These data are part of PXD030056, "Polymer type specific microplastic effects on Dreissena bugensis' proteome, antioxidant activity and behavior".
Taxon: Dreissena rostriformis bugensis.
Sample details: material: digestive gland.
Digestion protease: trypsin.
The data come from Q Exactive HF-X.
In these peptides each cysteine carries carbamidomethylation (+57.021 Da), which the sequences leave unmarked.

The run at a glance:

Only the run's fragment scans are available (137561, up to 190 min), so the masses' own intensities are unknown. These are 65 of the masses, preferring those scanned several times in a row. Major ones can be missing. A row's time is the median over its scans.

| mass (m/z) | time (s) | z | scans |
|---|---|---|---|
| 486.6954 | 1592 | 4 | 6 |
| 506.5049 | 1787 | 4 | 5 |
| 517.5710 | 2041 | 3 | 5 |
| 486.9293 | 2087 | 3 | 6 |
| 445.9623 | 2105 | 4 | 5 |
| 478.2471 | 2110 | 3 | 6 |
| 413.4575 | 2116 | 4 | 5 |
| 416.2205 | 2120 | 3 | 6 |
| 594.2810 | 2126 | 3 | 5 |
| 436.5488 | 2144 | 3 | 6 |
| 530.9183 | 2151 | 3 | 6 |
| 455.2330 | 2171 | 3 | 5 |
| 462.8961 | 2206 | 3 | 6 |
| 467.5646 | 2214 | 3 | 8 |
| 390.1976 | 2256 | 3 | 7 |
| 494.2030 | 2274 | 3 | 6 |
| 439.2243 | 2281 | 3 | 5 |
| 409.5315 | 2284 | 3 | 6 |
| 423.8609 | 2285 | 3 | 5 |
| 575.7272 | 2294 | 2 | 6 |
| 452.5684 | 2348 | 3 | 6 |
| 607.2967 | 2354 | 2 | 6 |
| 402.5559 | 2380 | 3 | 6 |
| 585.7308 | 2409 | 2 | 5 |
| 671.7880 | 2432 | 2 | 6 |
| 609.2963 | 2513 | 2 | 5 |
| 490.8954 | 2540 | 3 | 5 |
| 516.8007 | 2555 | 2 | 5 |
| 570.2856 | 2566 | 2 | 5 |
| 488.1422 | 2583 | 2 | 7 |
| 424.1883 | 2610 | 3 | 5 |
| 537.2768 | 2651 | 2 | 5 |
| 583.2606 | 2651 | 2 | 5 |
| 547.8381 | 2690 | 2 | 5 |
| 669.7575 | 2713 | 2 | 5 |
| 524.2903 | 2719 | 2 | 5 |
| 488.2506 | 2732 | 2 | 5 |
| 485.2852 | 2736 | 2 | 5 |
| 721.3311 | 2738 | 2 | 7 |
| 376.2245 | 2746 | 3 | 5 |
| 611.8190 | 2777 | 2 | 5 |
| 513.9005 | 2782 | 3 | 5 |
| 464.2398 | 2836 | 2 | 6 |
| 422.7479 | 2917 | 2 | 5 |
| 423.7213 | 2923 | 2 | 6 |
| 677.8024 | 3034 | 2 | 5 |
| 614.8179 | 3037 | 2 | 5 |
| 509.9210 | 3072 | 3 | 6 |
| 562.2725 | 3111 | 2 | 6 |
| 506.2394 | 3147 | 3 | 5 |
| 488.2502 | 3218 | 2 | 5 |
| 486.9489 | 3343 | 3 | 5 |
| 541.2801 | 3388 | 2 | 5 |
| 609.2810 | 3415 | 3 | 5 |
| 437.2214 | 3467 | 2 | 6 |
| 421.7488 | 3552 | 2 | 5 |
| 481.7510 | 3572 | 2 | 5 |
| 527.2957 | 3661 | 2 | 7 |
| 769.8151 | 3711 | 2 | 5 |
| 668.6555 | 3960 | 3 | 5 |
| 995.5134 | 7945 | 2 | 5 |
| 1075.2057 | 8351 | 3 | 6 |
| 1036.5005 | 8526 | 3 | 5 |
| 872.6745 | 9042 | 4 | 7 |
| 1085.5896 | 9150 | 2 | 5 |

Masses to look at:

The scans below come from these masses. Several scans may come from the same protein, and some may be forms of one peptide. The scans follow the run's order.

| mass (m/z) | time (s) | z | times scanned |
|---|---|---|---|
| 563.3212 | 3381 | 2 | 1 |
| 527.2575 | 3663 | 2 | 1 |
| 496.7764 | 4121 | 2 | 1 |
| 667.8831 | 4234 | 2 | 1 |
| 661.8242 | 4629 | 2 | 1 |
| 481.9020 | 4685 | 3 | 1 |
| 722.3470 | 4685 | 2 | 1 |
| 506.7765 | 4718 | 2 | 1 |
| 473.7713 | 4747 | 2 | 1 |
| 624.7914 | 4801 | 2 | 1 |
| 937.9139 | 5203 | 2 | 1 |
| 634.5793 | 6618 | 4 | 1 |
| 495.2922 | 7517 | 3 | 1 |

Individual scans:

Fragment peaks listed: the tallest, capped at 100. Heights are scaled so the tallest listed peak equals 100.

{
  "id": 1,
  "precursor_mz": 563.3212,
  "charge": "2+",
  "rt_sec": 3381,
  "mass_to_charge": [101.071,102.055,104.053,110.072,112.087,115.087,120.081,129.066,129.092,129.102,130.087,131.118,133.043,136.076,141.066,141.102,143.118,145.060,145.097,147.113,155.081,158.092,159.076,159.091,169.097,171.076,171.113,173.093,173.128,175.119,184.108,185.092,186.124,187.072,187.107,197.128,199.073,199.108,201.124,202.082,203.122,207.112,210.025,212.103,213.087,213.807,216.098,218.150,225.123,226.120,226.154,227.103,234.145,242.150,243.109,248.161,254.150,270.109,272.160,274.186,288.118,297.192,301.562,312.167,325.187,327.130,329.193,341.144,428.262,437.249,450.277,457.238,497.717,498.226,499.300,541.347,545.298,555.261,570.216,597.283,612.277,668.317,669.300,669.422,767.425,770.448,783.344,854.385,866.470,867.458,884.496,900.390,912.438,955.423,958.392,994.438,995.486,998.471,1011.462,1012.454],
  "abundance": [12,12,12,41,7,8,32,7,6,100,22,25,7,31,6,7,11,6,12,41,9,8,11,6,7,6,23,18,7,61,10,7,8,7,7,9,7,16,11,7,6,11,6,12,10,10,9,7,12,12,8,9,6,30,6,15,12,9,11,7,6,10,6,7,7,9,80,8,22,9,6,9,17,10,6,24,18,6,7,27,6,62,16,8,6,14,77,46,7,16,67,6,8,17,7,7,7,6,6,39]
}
Best hit: LQNTQLVPGR
P(correct): 99%
From: ARHGEF1-like PH domain-containing protein (DPMN_078424, A0A9D3YQH3, Dreissena polymorpha)
Peak identities:
101.071  Q immonium
112.087  R-NH3 immonium
158.092  y1-NH3
175.119  y1
225.123  b2-NH3
242.150  b2
254.150  int(VPG)
312.167  y3-NH3
329.193  y3
428.262  y4
457.238  b4
541.347  y5
770.448  y7
884.496  y8
Looks chimeric with: LGTADACYVR (2+, m/z 563.27): b2 171.113, b3 272.160, y2 274.186, y3 437.249, y4 597.283, y5 668.317, y6 783.344, y7 854.385, y9 1012.454

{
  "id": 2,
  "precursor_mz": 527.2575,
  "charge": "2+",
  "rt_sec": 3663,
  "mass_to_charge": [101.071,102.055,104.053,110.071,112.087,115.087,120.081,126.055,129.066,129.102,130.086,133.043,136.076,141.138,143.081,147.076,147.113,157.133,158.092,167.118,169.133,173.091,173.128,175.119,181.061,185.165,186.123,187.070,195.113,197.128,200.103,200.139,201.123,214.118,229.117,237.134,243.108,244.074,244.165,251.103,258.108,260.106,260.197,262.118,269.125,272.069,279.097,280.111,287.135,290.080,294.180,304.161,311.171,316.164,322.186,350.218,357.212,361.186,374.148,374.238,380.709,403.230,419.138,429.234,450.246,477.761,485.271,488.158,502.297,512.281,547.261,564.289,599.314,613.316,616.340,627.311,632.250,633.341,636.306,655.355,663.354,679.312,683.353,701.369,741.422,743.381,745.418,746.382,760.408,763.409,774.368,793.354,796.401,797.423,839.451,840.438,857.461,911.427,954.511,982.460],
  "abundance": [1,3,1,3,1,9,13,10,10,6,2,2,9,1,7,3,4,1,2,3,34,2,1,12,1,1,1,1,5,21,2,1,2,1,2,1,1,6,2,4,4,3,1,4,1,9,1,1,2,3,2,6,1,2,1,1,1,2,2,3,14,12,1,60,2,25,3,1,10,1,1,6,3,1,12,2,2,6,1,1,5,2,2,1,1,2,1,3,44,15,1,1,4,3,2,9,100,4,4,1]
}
Best hit: AADYMQNLK
P(correct): 90%
From: Glutathione transferase (DPMN_194557, A0A9D3Y6D8, Dreissena polymorpha)
Peak identities:
101.071  Q immonium
104.053  M immonium
115.087  a2
129.102  y1-H2O
130.086  y1-NH3
136.076  Y immonium
143.081  b2
147.113  y1
258.108  b3
260.197  y2
357.212  y3-NH3
374.238  y3
485.271  y4-NH3
502.297  y4
633.341  y5
796.401  y6
911.427  y7
982.460  y8
Looks chimeric with: VPPPVNQFR (2+, m/z 527.29): y1 175.119, b2 197.128, b3 294.180, y2 322.186, y3 450.246, y4 564.289, y5 663.354, y6 760.408, y7 857.461, y8 954.511

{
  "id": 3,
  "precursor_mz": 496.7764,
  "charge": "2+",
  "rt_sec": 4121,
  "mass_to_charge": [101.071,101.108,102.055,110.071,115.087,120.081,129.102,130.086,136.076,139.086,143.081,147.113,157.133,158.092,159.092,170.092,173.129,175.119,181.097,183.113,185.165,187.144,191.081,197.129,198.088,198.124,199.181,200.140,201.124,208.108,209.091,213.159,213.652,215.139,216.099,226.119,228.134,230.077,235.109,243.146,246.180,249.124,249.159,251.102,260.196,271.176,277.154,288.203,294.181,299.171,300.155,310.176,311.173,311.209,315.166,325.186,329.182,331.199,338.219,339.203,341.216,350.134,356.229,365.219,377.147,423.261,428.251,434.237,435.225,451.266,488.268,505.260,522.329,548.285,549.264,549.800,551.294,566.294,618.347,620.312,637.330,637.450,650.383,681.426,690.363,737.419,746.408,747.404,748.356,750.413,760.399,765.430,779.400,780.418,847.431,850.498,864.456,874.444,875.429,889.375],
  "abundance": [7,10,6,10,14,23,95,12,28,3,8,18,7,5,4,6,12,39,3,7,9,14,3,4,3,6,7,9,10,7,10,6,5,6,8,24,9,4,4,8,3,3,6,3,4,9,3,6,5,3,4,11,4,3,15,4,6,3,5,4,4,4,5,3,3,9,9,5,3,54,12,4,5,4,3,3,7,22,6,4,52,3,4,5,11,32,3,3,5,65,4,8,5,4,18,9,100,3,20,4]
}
Best hit: KNIADYLR
P(correct): 45%
Could also be: KNLADYLR, probability 45%
I/L variants: identical fragment masses.
From: Glutathione transferase (DPMN_194557, A0A9D3Y6D8, Dreissena polymorpha)
Peak identities, assuming the first:
101.108  a1
136.076  Y immonium
158.092  y1-NH3
175.119  y1
200.140  int(NI-CO)
226.119  b2-NH3
228.134  int(NI)
243.146  b2
249.159  int(YL-CO)
271.176  y2-NH3
277.154  int(YL)
288.203  y2
299.171  int(NIA)
300.155  int(IAD)
338.219  b3-H2O
339.203  b3-NH3
350.134  int(ADY)
356.229  b3
434.237  y3-NH3
451.266  y3
488.268  p-NH3++
548.285  y4-H2O
549.264  y4-NH3
566.294  y4
637.330  y5
750.413  y6
847.431  y7-NH3
864.456  y7

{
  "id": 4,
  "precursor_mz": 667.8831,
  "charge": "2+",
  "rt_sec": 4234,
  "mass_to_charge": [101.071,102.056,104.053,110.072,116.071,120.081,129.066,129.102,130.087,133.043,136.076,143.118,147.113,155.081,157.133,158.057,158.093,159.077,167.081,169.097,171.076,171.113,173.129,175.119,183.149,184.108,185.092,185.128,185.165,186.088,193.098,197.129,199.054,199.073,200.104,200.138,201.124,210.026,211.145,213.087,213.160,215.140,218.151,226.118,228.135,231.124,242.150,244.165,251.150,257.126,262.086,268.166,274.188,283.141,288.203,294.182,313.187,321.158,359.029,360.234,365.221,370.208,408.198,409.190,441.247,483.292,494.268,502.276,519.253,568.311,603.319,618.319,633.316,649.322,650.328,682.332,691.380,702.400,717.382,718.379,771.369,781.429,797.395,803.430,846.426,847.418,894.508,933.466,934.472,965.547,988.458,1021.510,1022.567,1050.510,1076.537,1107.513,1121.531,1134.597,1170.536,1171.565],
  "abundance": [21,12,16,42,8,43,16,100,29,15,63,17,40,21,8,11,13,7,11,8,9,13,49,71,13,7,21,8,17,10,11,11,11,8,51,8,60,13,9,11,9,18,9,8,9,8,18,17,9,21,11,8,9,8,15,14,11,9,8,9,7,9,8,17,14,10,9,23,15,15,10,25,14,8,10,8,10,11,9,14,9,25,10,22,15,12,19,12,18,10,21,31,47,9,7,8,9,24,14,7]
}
Best hit: GAALGALLGAHAANK
P(correct): 95%
Could also be: GAALGALLGAHANAK, probability 5%
The peaks leave doubt about the order of one residue pair.
From: ADP-ribosylglycohydrolase (DPMN_140329, A0A9D4JLM6, Dreissena polymorpha)
Peak identities, assuming the first:
101.071  a2
110.072  H immonium
129.066  b2
129.102  y1-H2O
130.087  y1-NH3
147.113  y1
200.104  b3
313.187  b4
370.208  b5
441.247  b6
781.429  y8
894.508  y9
965.547  y10
1022.567  y11

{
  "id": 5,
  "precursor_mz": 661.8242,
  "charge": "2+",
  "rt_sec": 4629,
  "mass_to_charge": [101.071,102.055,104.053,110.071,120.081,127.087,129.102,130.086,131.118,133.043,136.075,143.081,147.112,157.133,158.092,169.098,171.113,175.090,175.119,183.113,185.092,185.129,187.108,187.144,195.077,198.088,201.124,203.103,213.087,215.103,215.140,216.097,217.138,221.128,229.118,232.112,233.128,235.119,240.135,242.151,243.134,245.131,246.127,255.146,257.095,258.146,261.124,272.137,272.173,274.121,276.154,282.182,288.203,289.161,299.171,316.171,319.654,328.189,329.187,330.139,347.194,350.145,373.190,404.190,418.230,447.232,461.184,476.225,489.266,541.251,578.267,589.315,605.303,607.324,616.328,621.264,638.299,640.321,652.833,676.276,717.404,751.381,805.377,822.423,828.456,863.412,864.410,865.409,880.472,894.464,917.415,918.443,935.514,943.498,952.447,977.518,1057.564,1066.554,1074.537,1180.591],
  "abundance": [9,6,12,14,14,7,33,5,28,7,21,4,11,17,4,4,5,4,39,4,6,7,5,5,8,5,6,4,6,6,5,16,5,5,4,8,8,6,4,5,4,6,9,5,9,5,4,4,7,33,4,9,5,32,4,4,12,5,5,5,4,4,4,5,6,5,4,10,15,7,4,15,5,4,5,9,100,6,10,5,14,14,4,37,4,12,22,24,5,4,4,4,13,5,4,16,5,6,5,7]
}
Best hit: not identified

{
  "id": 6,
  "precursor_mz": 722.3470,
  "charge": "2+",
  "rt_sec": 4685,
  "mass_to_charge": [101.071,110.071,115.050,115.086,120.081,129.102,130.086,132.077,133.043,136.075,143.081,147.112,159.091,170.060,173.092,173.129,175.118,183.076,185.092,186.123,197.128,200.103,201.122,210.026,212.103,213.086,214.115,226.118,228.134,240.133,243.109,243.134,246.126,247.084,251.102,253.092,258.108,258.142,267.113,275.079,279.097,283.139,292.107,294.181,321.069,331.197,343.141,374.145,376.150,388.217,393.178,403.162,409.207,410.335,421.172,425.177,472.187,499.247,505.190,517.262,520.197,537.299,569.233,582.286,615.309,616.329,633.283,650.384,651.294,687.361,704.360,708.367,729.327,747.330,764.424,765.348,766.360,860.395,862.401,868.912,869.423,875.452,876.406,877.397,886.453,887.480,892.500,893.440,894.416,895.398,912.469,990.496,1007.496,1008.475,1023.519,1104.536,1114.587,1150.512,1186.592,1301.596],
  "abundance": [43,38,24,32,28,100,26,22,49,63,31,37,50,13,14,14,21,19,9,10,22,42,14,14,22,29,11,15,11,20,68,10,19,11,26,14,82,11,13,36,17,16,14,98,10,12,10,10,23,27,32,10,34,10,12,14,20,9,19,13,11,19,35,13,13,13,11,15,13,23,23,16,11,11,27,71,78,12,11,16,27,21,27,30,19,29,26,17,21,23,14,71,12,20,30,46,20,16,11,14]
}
Against scan 2, this peptide measures about 390.18 Da heavier. Shared peaks include scan 2's b2, b3 and y1. Shifted by that mass: that scan's y2 to 650.384 (y5 here), y3 to 764.424 (y6 here), y5 to 1023.519 (y8 here), y6 to 1186.592 (y9 here), y7 to 1301.596 (y10 here).
Best hit: AADYMQNLKDFK
P(correct): 99%
From: Glutathione transferase (DPMN_194557, A0A9D3Y6D8, Dreissena polymorpha)
Peak identities:
101.071  Q immonium
115.086  a2
120.081  F immonium
129.102  y1-H2O
130.086  y1-NH3
136.075  Y immonium
143.081  b2
147.112  y1
258.108  b3
294.181  y2
393.178  a4
403.162  b4-H2O
409.207  y3
421.172  b4
537.299  y4
650.384  y5
764.424  y6
875.452  y7-NH3
892.500  y7
1023.519  y8
1150.512  b10
1186.592  y9
1301.596  y10
Looks chimeric with: EAGAGGLSIAVEGPSK (2+, m/z 721.88): y3 331.197, y4 388.217, y5 517.262, y6 616.329, y7 687.361, y9 887.480

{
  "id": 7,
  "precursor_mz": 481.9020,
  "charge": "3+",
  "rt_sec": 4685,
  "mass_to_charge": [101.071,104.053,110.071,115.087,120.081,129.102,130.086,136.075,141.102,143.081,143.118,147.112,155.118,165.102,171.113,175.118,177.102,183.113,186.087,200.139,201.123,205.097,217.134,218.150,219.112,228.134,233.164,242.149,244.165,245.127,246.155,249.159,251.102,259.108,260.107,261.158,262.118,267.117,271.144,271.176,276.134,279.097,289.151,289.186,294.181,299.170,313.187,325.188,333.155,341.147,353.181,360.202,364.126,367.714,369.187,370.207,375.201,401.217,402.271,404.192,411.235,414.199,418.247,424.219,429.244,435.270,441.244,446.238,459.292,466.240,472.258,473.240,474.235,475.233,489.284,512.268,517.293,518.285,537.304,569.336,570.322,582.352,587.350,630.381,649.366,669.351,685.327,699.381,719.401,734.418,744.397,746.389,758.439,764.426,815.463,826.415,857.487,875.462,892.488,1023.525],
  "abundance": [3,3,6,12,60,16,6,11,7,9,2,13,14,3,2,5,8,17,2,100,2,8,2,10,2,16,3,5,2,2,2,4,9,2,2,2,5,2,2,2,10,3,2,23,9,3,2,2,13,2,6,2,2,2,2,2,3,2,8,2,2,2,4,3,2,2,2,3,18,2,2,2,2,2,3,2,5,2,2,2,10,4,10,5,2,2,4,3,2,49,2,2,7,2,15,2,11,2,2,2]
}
The same neutral mass as scan 6, in a different charge state and at about the same time. Shared peaks include that scan's b2, y1, y2, y4, y6, y7 and y8.
Best hit: AADYMQNLKDFK
P(correct): 99%
From: Glutathione transferase (DPMN_194557, A0A9D3Y6D8, Dreissena polymorpha)
Peak identities:
101.071  Q immonium
104.053  M immonium
115.087  a2
120.081  F immonium
129.102  y1-H2O
130.086  y1-NH3
136.075  Y immonium
143.081  b2
147.112  y1
294.181  y2
512.268  y8++
537.304  y4
764.426  y6
875.462  y7-NH3
892.488  y7
1023.525  y8

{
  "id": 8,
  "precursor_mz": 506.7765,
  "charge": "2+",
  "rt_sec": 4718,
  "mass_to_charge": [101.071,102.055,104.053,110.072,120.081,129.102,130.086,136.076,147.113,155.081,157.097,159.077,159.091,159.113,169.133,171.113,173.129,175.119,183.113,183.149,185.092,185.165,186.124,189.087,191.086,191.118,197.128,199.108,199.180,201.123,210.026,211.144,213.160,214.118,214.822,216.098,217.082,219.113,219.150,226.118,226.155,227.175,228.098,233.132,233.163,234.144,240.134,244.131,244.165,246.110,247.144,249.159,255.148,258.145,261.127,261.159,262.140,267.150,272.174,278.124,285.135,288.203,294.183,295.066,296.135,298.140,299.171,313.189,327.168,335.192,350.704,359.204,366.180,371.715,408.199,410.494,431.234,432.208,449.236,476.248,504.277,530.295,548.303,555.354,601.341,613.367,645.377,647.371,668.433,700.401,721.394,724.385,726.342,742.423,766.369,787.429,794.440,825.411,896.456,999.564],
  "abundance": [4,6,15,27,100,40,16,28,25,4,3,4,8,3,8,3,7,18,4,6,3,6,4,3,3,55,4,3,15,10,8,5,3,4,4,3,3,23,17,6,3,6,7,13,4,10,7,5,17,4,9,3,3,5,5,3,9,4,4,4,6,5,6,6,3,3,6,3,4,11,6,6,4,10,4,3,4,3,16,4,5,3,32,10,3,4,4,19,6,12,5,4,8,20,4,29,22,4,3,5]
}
Best hit: AFFVVNTSK
P(correct): 99%
From: ARHGEF1-like PH domain-containing protein (DPMN_078424, A0A9D3YQH3, Dreissena polymorpha)
Peak identities:
120.081  F immonium
129.102  y1-H2O
130.086  y1-NH3
147.113  y1
191.118  a2
219.113  b2
234.144  y2
313.189  int(VVN)
335.192  y3
366.180  b3
432.208  y4-NH3
449.236  y4
530.295  y5-H2O
548.303  y5
647.371  y6
794.440  y7

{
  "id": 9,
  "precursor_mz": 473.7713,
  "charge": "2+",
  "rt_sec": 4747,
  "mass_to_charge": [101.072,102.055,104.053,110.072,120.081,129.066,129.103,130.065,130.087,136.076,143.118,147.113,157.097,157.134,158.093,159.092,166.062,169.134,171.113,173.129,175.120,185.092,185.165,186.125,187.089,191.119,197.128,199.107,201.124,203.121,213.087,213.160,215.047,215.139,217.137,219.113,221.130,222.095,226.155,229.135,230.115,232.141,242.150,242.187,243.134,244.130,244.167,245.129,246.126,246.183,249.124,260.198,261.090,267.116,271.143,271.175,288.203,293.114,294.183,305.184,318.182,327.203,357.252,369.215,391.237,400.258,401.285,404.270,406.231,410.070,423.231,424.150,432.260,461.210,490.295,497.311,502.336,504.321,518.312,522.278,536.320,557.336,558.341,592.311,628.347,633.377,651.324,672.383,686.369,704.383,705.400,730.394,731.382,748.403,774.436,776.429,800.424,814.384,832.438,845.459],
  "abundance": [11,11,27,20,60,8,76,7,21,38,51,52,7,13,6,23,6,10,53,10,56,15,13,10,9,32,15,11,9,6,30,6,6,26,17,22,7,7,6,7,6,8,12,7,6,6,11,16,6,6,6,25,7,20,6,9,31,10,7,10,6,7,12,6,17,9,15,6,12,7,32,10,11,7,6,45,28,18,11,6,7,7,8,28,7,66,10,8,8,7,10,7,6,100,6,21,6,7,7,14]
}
Best hit: GIAIWTSAK
P(correct): 85%
Could also be: something else, probability 15%
From: PX domain-containing protein (DPMN_074275, A0A9D4BKH7, Dreissena polymorpha)
Peak identities:
129.103  y1-H2O
130.087  y1-NH3
143.118  a2
147.113  y1
159.092  W immonium
171.113  b2
201.124  y2-NH3
242.150  b3
305.184  y3
406.231  y4
592.311  y5
705.400  y6
776.429  y7
800.424  b8

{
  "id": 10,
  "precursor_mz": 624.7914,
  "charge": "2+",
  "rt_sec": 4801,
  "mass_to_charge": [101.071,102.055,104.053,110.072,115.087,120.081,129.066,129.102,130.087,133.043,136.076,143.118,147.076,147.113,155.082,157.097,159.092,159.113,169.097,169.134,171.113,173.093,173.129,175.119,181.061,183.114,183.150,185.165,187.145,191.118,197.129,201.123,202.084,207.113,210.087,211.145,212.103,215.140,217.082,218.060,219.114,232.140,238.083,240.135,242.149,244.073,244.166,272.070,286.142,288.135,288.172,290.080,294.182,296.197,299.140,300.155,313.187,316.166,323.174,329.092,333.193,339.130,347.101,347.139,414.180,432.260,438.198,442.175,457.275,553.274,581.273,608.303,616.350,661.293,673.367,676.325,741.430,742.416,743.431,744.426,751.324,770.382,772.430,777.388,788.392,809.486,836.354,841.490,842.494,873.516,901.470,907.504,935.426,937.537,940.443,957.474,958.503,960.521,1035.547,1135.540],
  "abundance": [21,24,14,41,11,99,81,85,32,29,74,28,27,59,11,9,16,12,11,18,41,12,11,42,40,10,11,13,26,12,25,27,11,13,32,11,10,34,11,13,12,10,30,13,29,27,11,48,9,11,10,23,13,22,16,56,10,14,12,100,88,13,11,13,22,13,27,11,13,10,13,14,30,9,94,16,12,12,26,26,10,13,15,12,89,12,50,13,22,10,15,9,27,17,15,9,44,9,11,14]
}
Best hit: ECGLDGPSVWK via the M+1 peak
P(correct): 99%
From: Glutathione transferase (DPMN_194557, A0A9D3Y6D8, Dreissena polymorpha)
Peak identities:
102.055  a1
129.102  y1-H2O
130.087  y1-NH3
133.043  C(cam) immonium
147.113  y1
159.092  W immonium
272.070  b2-H2O
286.142  int(GLD)
290.080  b2
316.166  y2-NH3
329.092  b3-H2O
333.193  y2
347.101  b3
432.260  y3
442.175  b4-H2O
616.350  y5
673.367  y6
770.382  y7-H2O
788.392  y7
901.470  y8
958.503  y9

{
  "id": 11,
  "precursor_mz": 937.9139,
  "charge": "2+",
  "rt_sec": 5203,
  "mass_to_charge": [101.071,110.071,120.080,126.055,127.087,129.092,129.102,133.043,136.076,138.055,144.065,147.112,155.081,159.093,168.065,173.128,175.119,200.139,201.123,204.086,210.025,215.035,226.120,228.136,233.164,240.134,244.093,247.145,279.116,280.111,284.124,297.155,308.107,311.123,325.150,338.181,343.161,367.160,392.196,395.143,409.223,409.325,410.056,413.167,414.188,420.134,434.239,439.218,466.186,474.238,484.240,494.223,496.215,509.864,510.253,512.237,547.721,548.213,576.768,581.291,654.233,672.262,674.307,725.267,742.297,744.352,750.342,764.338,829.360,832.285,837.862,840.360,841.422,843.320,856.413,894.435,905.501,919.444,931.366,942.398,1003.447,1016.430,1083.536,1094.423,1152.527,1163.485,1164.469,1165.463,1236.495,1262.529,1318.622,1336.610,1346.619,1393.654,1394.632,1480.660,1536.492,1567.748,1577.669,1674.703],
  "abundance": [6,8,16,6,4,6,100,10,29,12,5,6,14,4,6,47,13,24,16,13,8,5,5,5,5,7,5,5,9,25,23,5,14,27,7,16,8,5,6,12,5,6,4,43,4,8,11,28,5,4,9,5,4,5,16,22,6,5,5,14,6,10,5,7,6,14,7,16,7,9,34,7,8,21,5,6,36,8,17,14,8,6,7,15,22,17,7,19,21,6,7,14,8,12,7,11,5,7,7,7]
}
Best hit: CFSSGPSPLVTECDYR
P(correct): 90%
From: tRNA (cytosine(34)-C(5))-methyltransferase (DPMN_173250, A0A9D4IE16, Dreissena polymorpha)
Peak identities:
120.080  F immonium
133.043  a1
136.076  Y immonium
175.119  y1
280.111  a2
308.107  b2
338.181  y2
395.143  b3
576.768  y9++
725.267  y5-NH3
742.297  y5
843.320  y6
942.398  y7
1152.527  y9
1318.622  y11-H2O
1336.610  y11
1393.654  y12
1480.660  y13

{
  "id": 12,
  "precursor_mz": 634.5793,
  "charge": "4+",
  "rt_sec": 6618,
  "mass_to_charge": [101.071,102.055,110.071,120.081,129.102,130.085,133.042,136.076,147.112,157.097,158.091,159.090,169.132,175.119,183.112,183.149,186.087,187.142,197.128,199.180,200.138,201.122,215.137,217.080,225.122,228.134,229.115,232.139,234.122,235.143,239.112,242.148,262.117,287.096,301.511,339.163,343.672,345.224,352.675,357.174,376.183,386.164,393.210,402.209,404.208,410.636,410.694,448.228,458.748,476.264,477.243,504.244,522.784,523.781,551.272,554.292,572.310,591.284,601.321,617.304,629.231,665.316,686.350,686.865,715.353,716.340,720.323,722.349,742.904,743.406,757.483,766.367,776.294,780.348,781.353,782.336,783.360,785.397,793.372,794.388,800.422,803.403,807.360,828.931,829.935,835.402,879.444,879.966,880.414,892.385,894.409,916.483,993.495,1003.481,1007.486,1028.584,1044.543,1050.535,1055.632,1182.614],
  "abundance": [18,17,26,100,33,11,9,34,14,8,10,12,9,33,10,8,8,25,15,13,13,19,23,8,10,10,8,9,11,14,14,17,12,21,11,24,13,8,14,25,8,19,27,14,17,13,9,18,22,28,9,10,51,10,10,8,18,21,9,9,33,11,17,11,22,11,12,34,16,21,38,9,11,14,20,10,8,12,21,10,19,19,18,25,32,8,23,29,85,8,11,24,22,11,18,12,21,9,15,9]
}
Best hit: HTHLQSVLQVGNDLISAGNFGAEK
P(correct): 99%
From: Uncharacterized protein (DPMN_099620, A0A9D4R7E4, Dreissena polymorpha)
Peak identities:
101.071  Q immonium
102.055  E immonium
110.071  H immonium
120.081  F immonium
129.102  y1-H2O
130.085  y1-NH3
147.112  y1
239.112  b2
287.096  int(GND)
343.672  b6-H2O++
352.675  b6++
386.164  int(VGND)
393.210  b7-H2O++
402.209  b7++
404.208  y4
458.748  b8++
477.243  b13+++
522.784  b9++
551.272  y5
572.310  b10++
617.304  b5
665.316  y6
686.350  b6-H2O
715.353  b13++
722.349  y7
785.397  b7-H2O
793.372  y8
803.403  b7
880.414  y9
916.483  b8
993.495  y10
1044.543  b9
1182.614  b11-H2O
Looks chimeric with: HTTCEFTGDILRVPVSEDMLGR (4+, m/z 634.06): y2 232.139, y5 591.284, b5 629.231, y6 720.323, b6 776.294, y7 807.360, y9 1003.481

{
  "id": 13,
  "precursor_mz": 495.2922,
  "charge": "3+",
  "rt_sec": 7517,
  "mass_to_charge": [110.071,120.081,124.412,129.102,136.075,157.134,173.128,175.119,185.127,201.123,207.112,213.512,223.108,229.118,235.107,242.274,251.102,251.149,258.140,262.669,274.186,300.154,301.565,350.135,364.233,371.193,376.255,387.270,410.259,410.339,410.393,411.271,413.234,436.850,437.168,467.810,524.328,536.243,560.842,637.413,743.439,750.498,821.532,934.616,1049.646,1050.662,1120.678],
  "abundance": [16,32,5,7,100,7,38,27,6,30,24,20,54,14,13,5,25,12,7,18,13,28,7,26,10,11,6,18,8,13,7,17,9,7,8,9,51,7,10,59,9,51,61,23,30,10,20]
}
Best hit: LSYADLALLHIVR
P(correct): 99%
From: Glutathione transferase (DPMN_194557, A0A9D3Y6D8, Dreissena polymorpha)
Peak identities:
110.071  H immonium
136.075  Y immonium
157.134  int(LA-CO)
173.128  a2
175.119  y1
185.127  int(LA)
201.123  b2
207.112  int(YA-CO)
223.108  int(SY-CO)
229.118  int(DL)
235.107  int(YA)
251.102  int(SY)
251.149  int(LH)
262.669  y4++
274.186  y2
300.154  int(ADL)
350.135  int(YAD)
364.233  int(LLH)
371.193  int(ADLA)
387.270  y3
411.271  y7++
437.168  int(SYAD)
467.810  y8++
524.328  y4
560.842  y10++
637.413  y5
750.498  y6
821.532  y7
934.616  y8
1049.646  y9
1120.678  y10

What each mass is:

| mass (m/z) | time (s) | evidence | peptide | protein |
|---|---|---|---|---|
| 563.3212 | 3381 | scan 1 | LQNTQLVPGR | ARHGEF1-like PH domain-containing protein (A0A9D3YQH3) |
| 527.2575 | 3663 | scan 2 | AADYMQNLK | Glutathione transferase (A0A9D3Y6D8) |
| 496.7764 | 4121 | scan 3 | KNIADYLR (I or L uncertain) | Glutathione transferase (A0A9D3Y6D8) |
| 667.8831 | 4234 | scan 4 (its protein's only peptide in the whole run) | GAALGALLGAHAANK | ADP-ribosylglycohydrolase (A0A9D4JLM6) (rests on one peptide) |
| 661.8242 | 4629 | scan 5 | no label | - |
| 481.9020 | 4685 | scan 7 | AADYMQNLKDFK | Glutathione transferase (A0A9D3Y6D8) |
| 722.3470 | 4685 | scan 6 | AADYMQNLKDFK | Glutathione transferase (A0A9D3Y6D8) |
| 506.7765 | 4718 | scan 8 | AFFVVNTSK | ARHGEF1-like PH domain-containing protein (A0A9D3YQH3) |
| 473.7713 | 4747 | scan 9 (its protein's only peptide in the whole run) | GIAIWTSAK | PX domain-containing protein (A0A9D4BKH7) (rests on one peptide) |
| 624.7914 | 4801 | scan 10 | ECGLDGPSVWK via the M+1 peak | Glutathione transferase (A0A9D3Y6D8) |
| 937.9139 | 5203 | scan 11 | CFSSGPSPLVTECDYR | tRNA (cytosine(34)-C(5))-methyltransferase (A0A9D4IE16) |
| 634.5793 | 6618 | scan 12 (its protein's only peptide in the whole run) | HTHLQSVLQVGNDLISAGNFGAEK | Uncharacterized protein (A0A9D4R7E4) (rests on one peptide) |
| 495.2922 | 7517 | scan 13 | LSYADLALLHIVR | Glutathione transferase (A0A9D3Y6D8) |

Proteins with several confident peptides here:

- Scans 1 and 8: 2 peptides of ARHGEF1-like PH domain-containing protein (DPMN_078424, A0A9D3YQH3, Dreissena polymorpha). These scans cover residues 15-24 and 51-59 of its 77 residues.
- Scans 2, 3, 6, 7, 10 and 13: 5 peptides of Glutathione transferase (DPMN_194557, A0A9D3Y6D8, Dreissena polymorpha). These scans cover residues 46-56, 180-192, 204-215 and 222-229 of its 242 residues.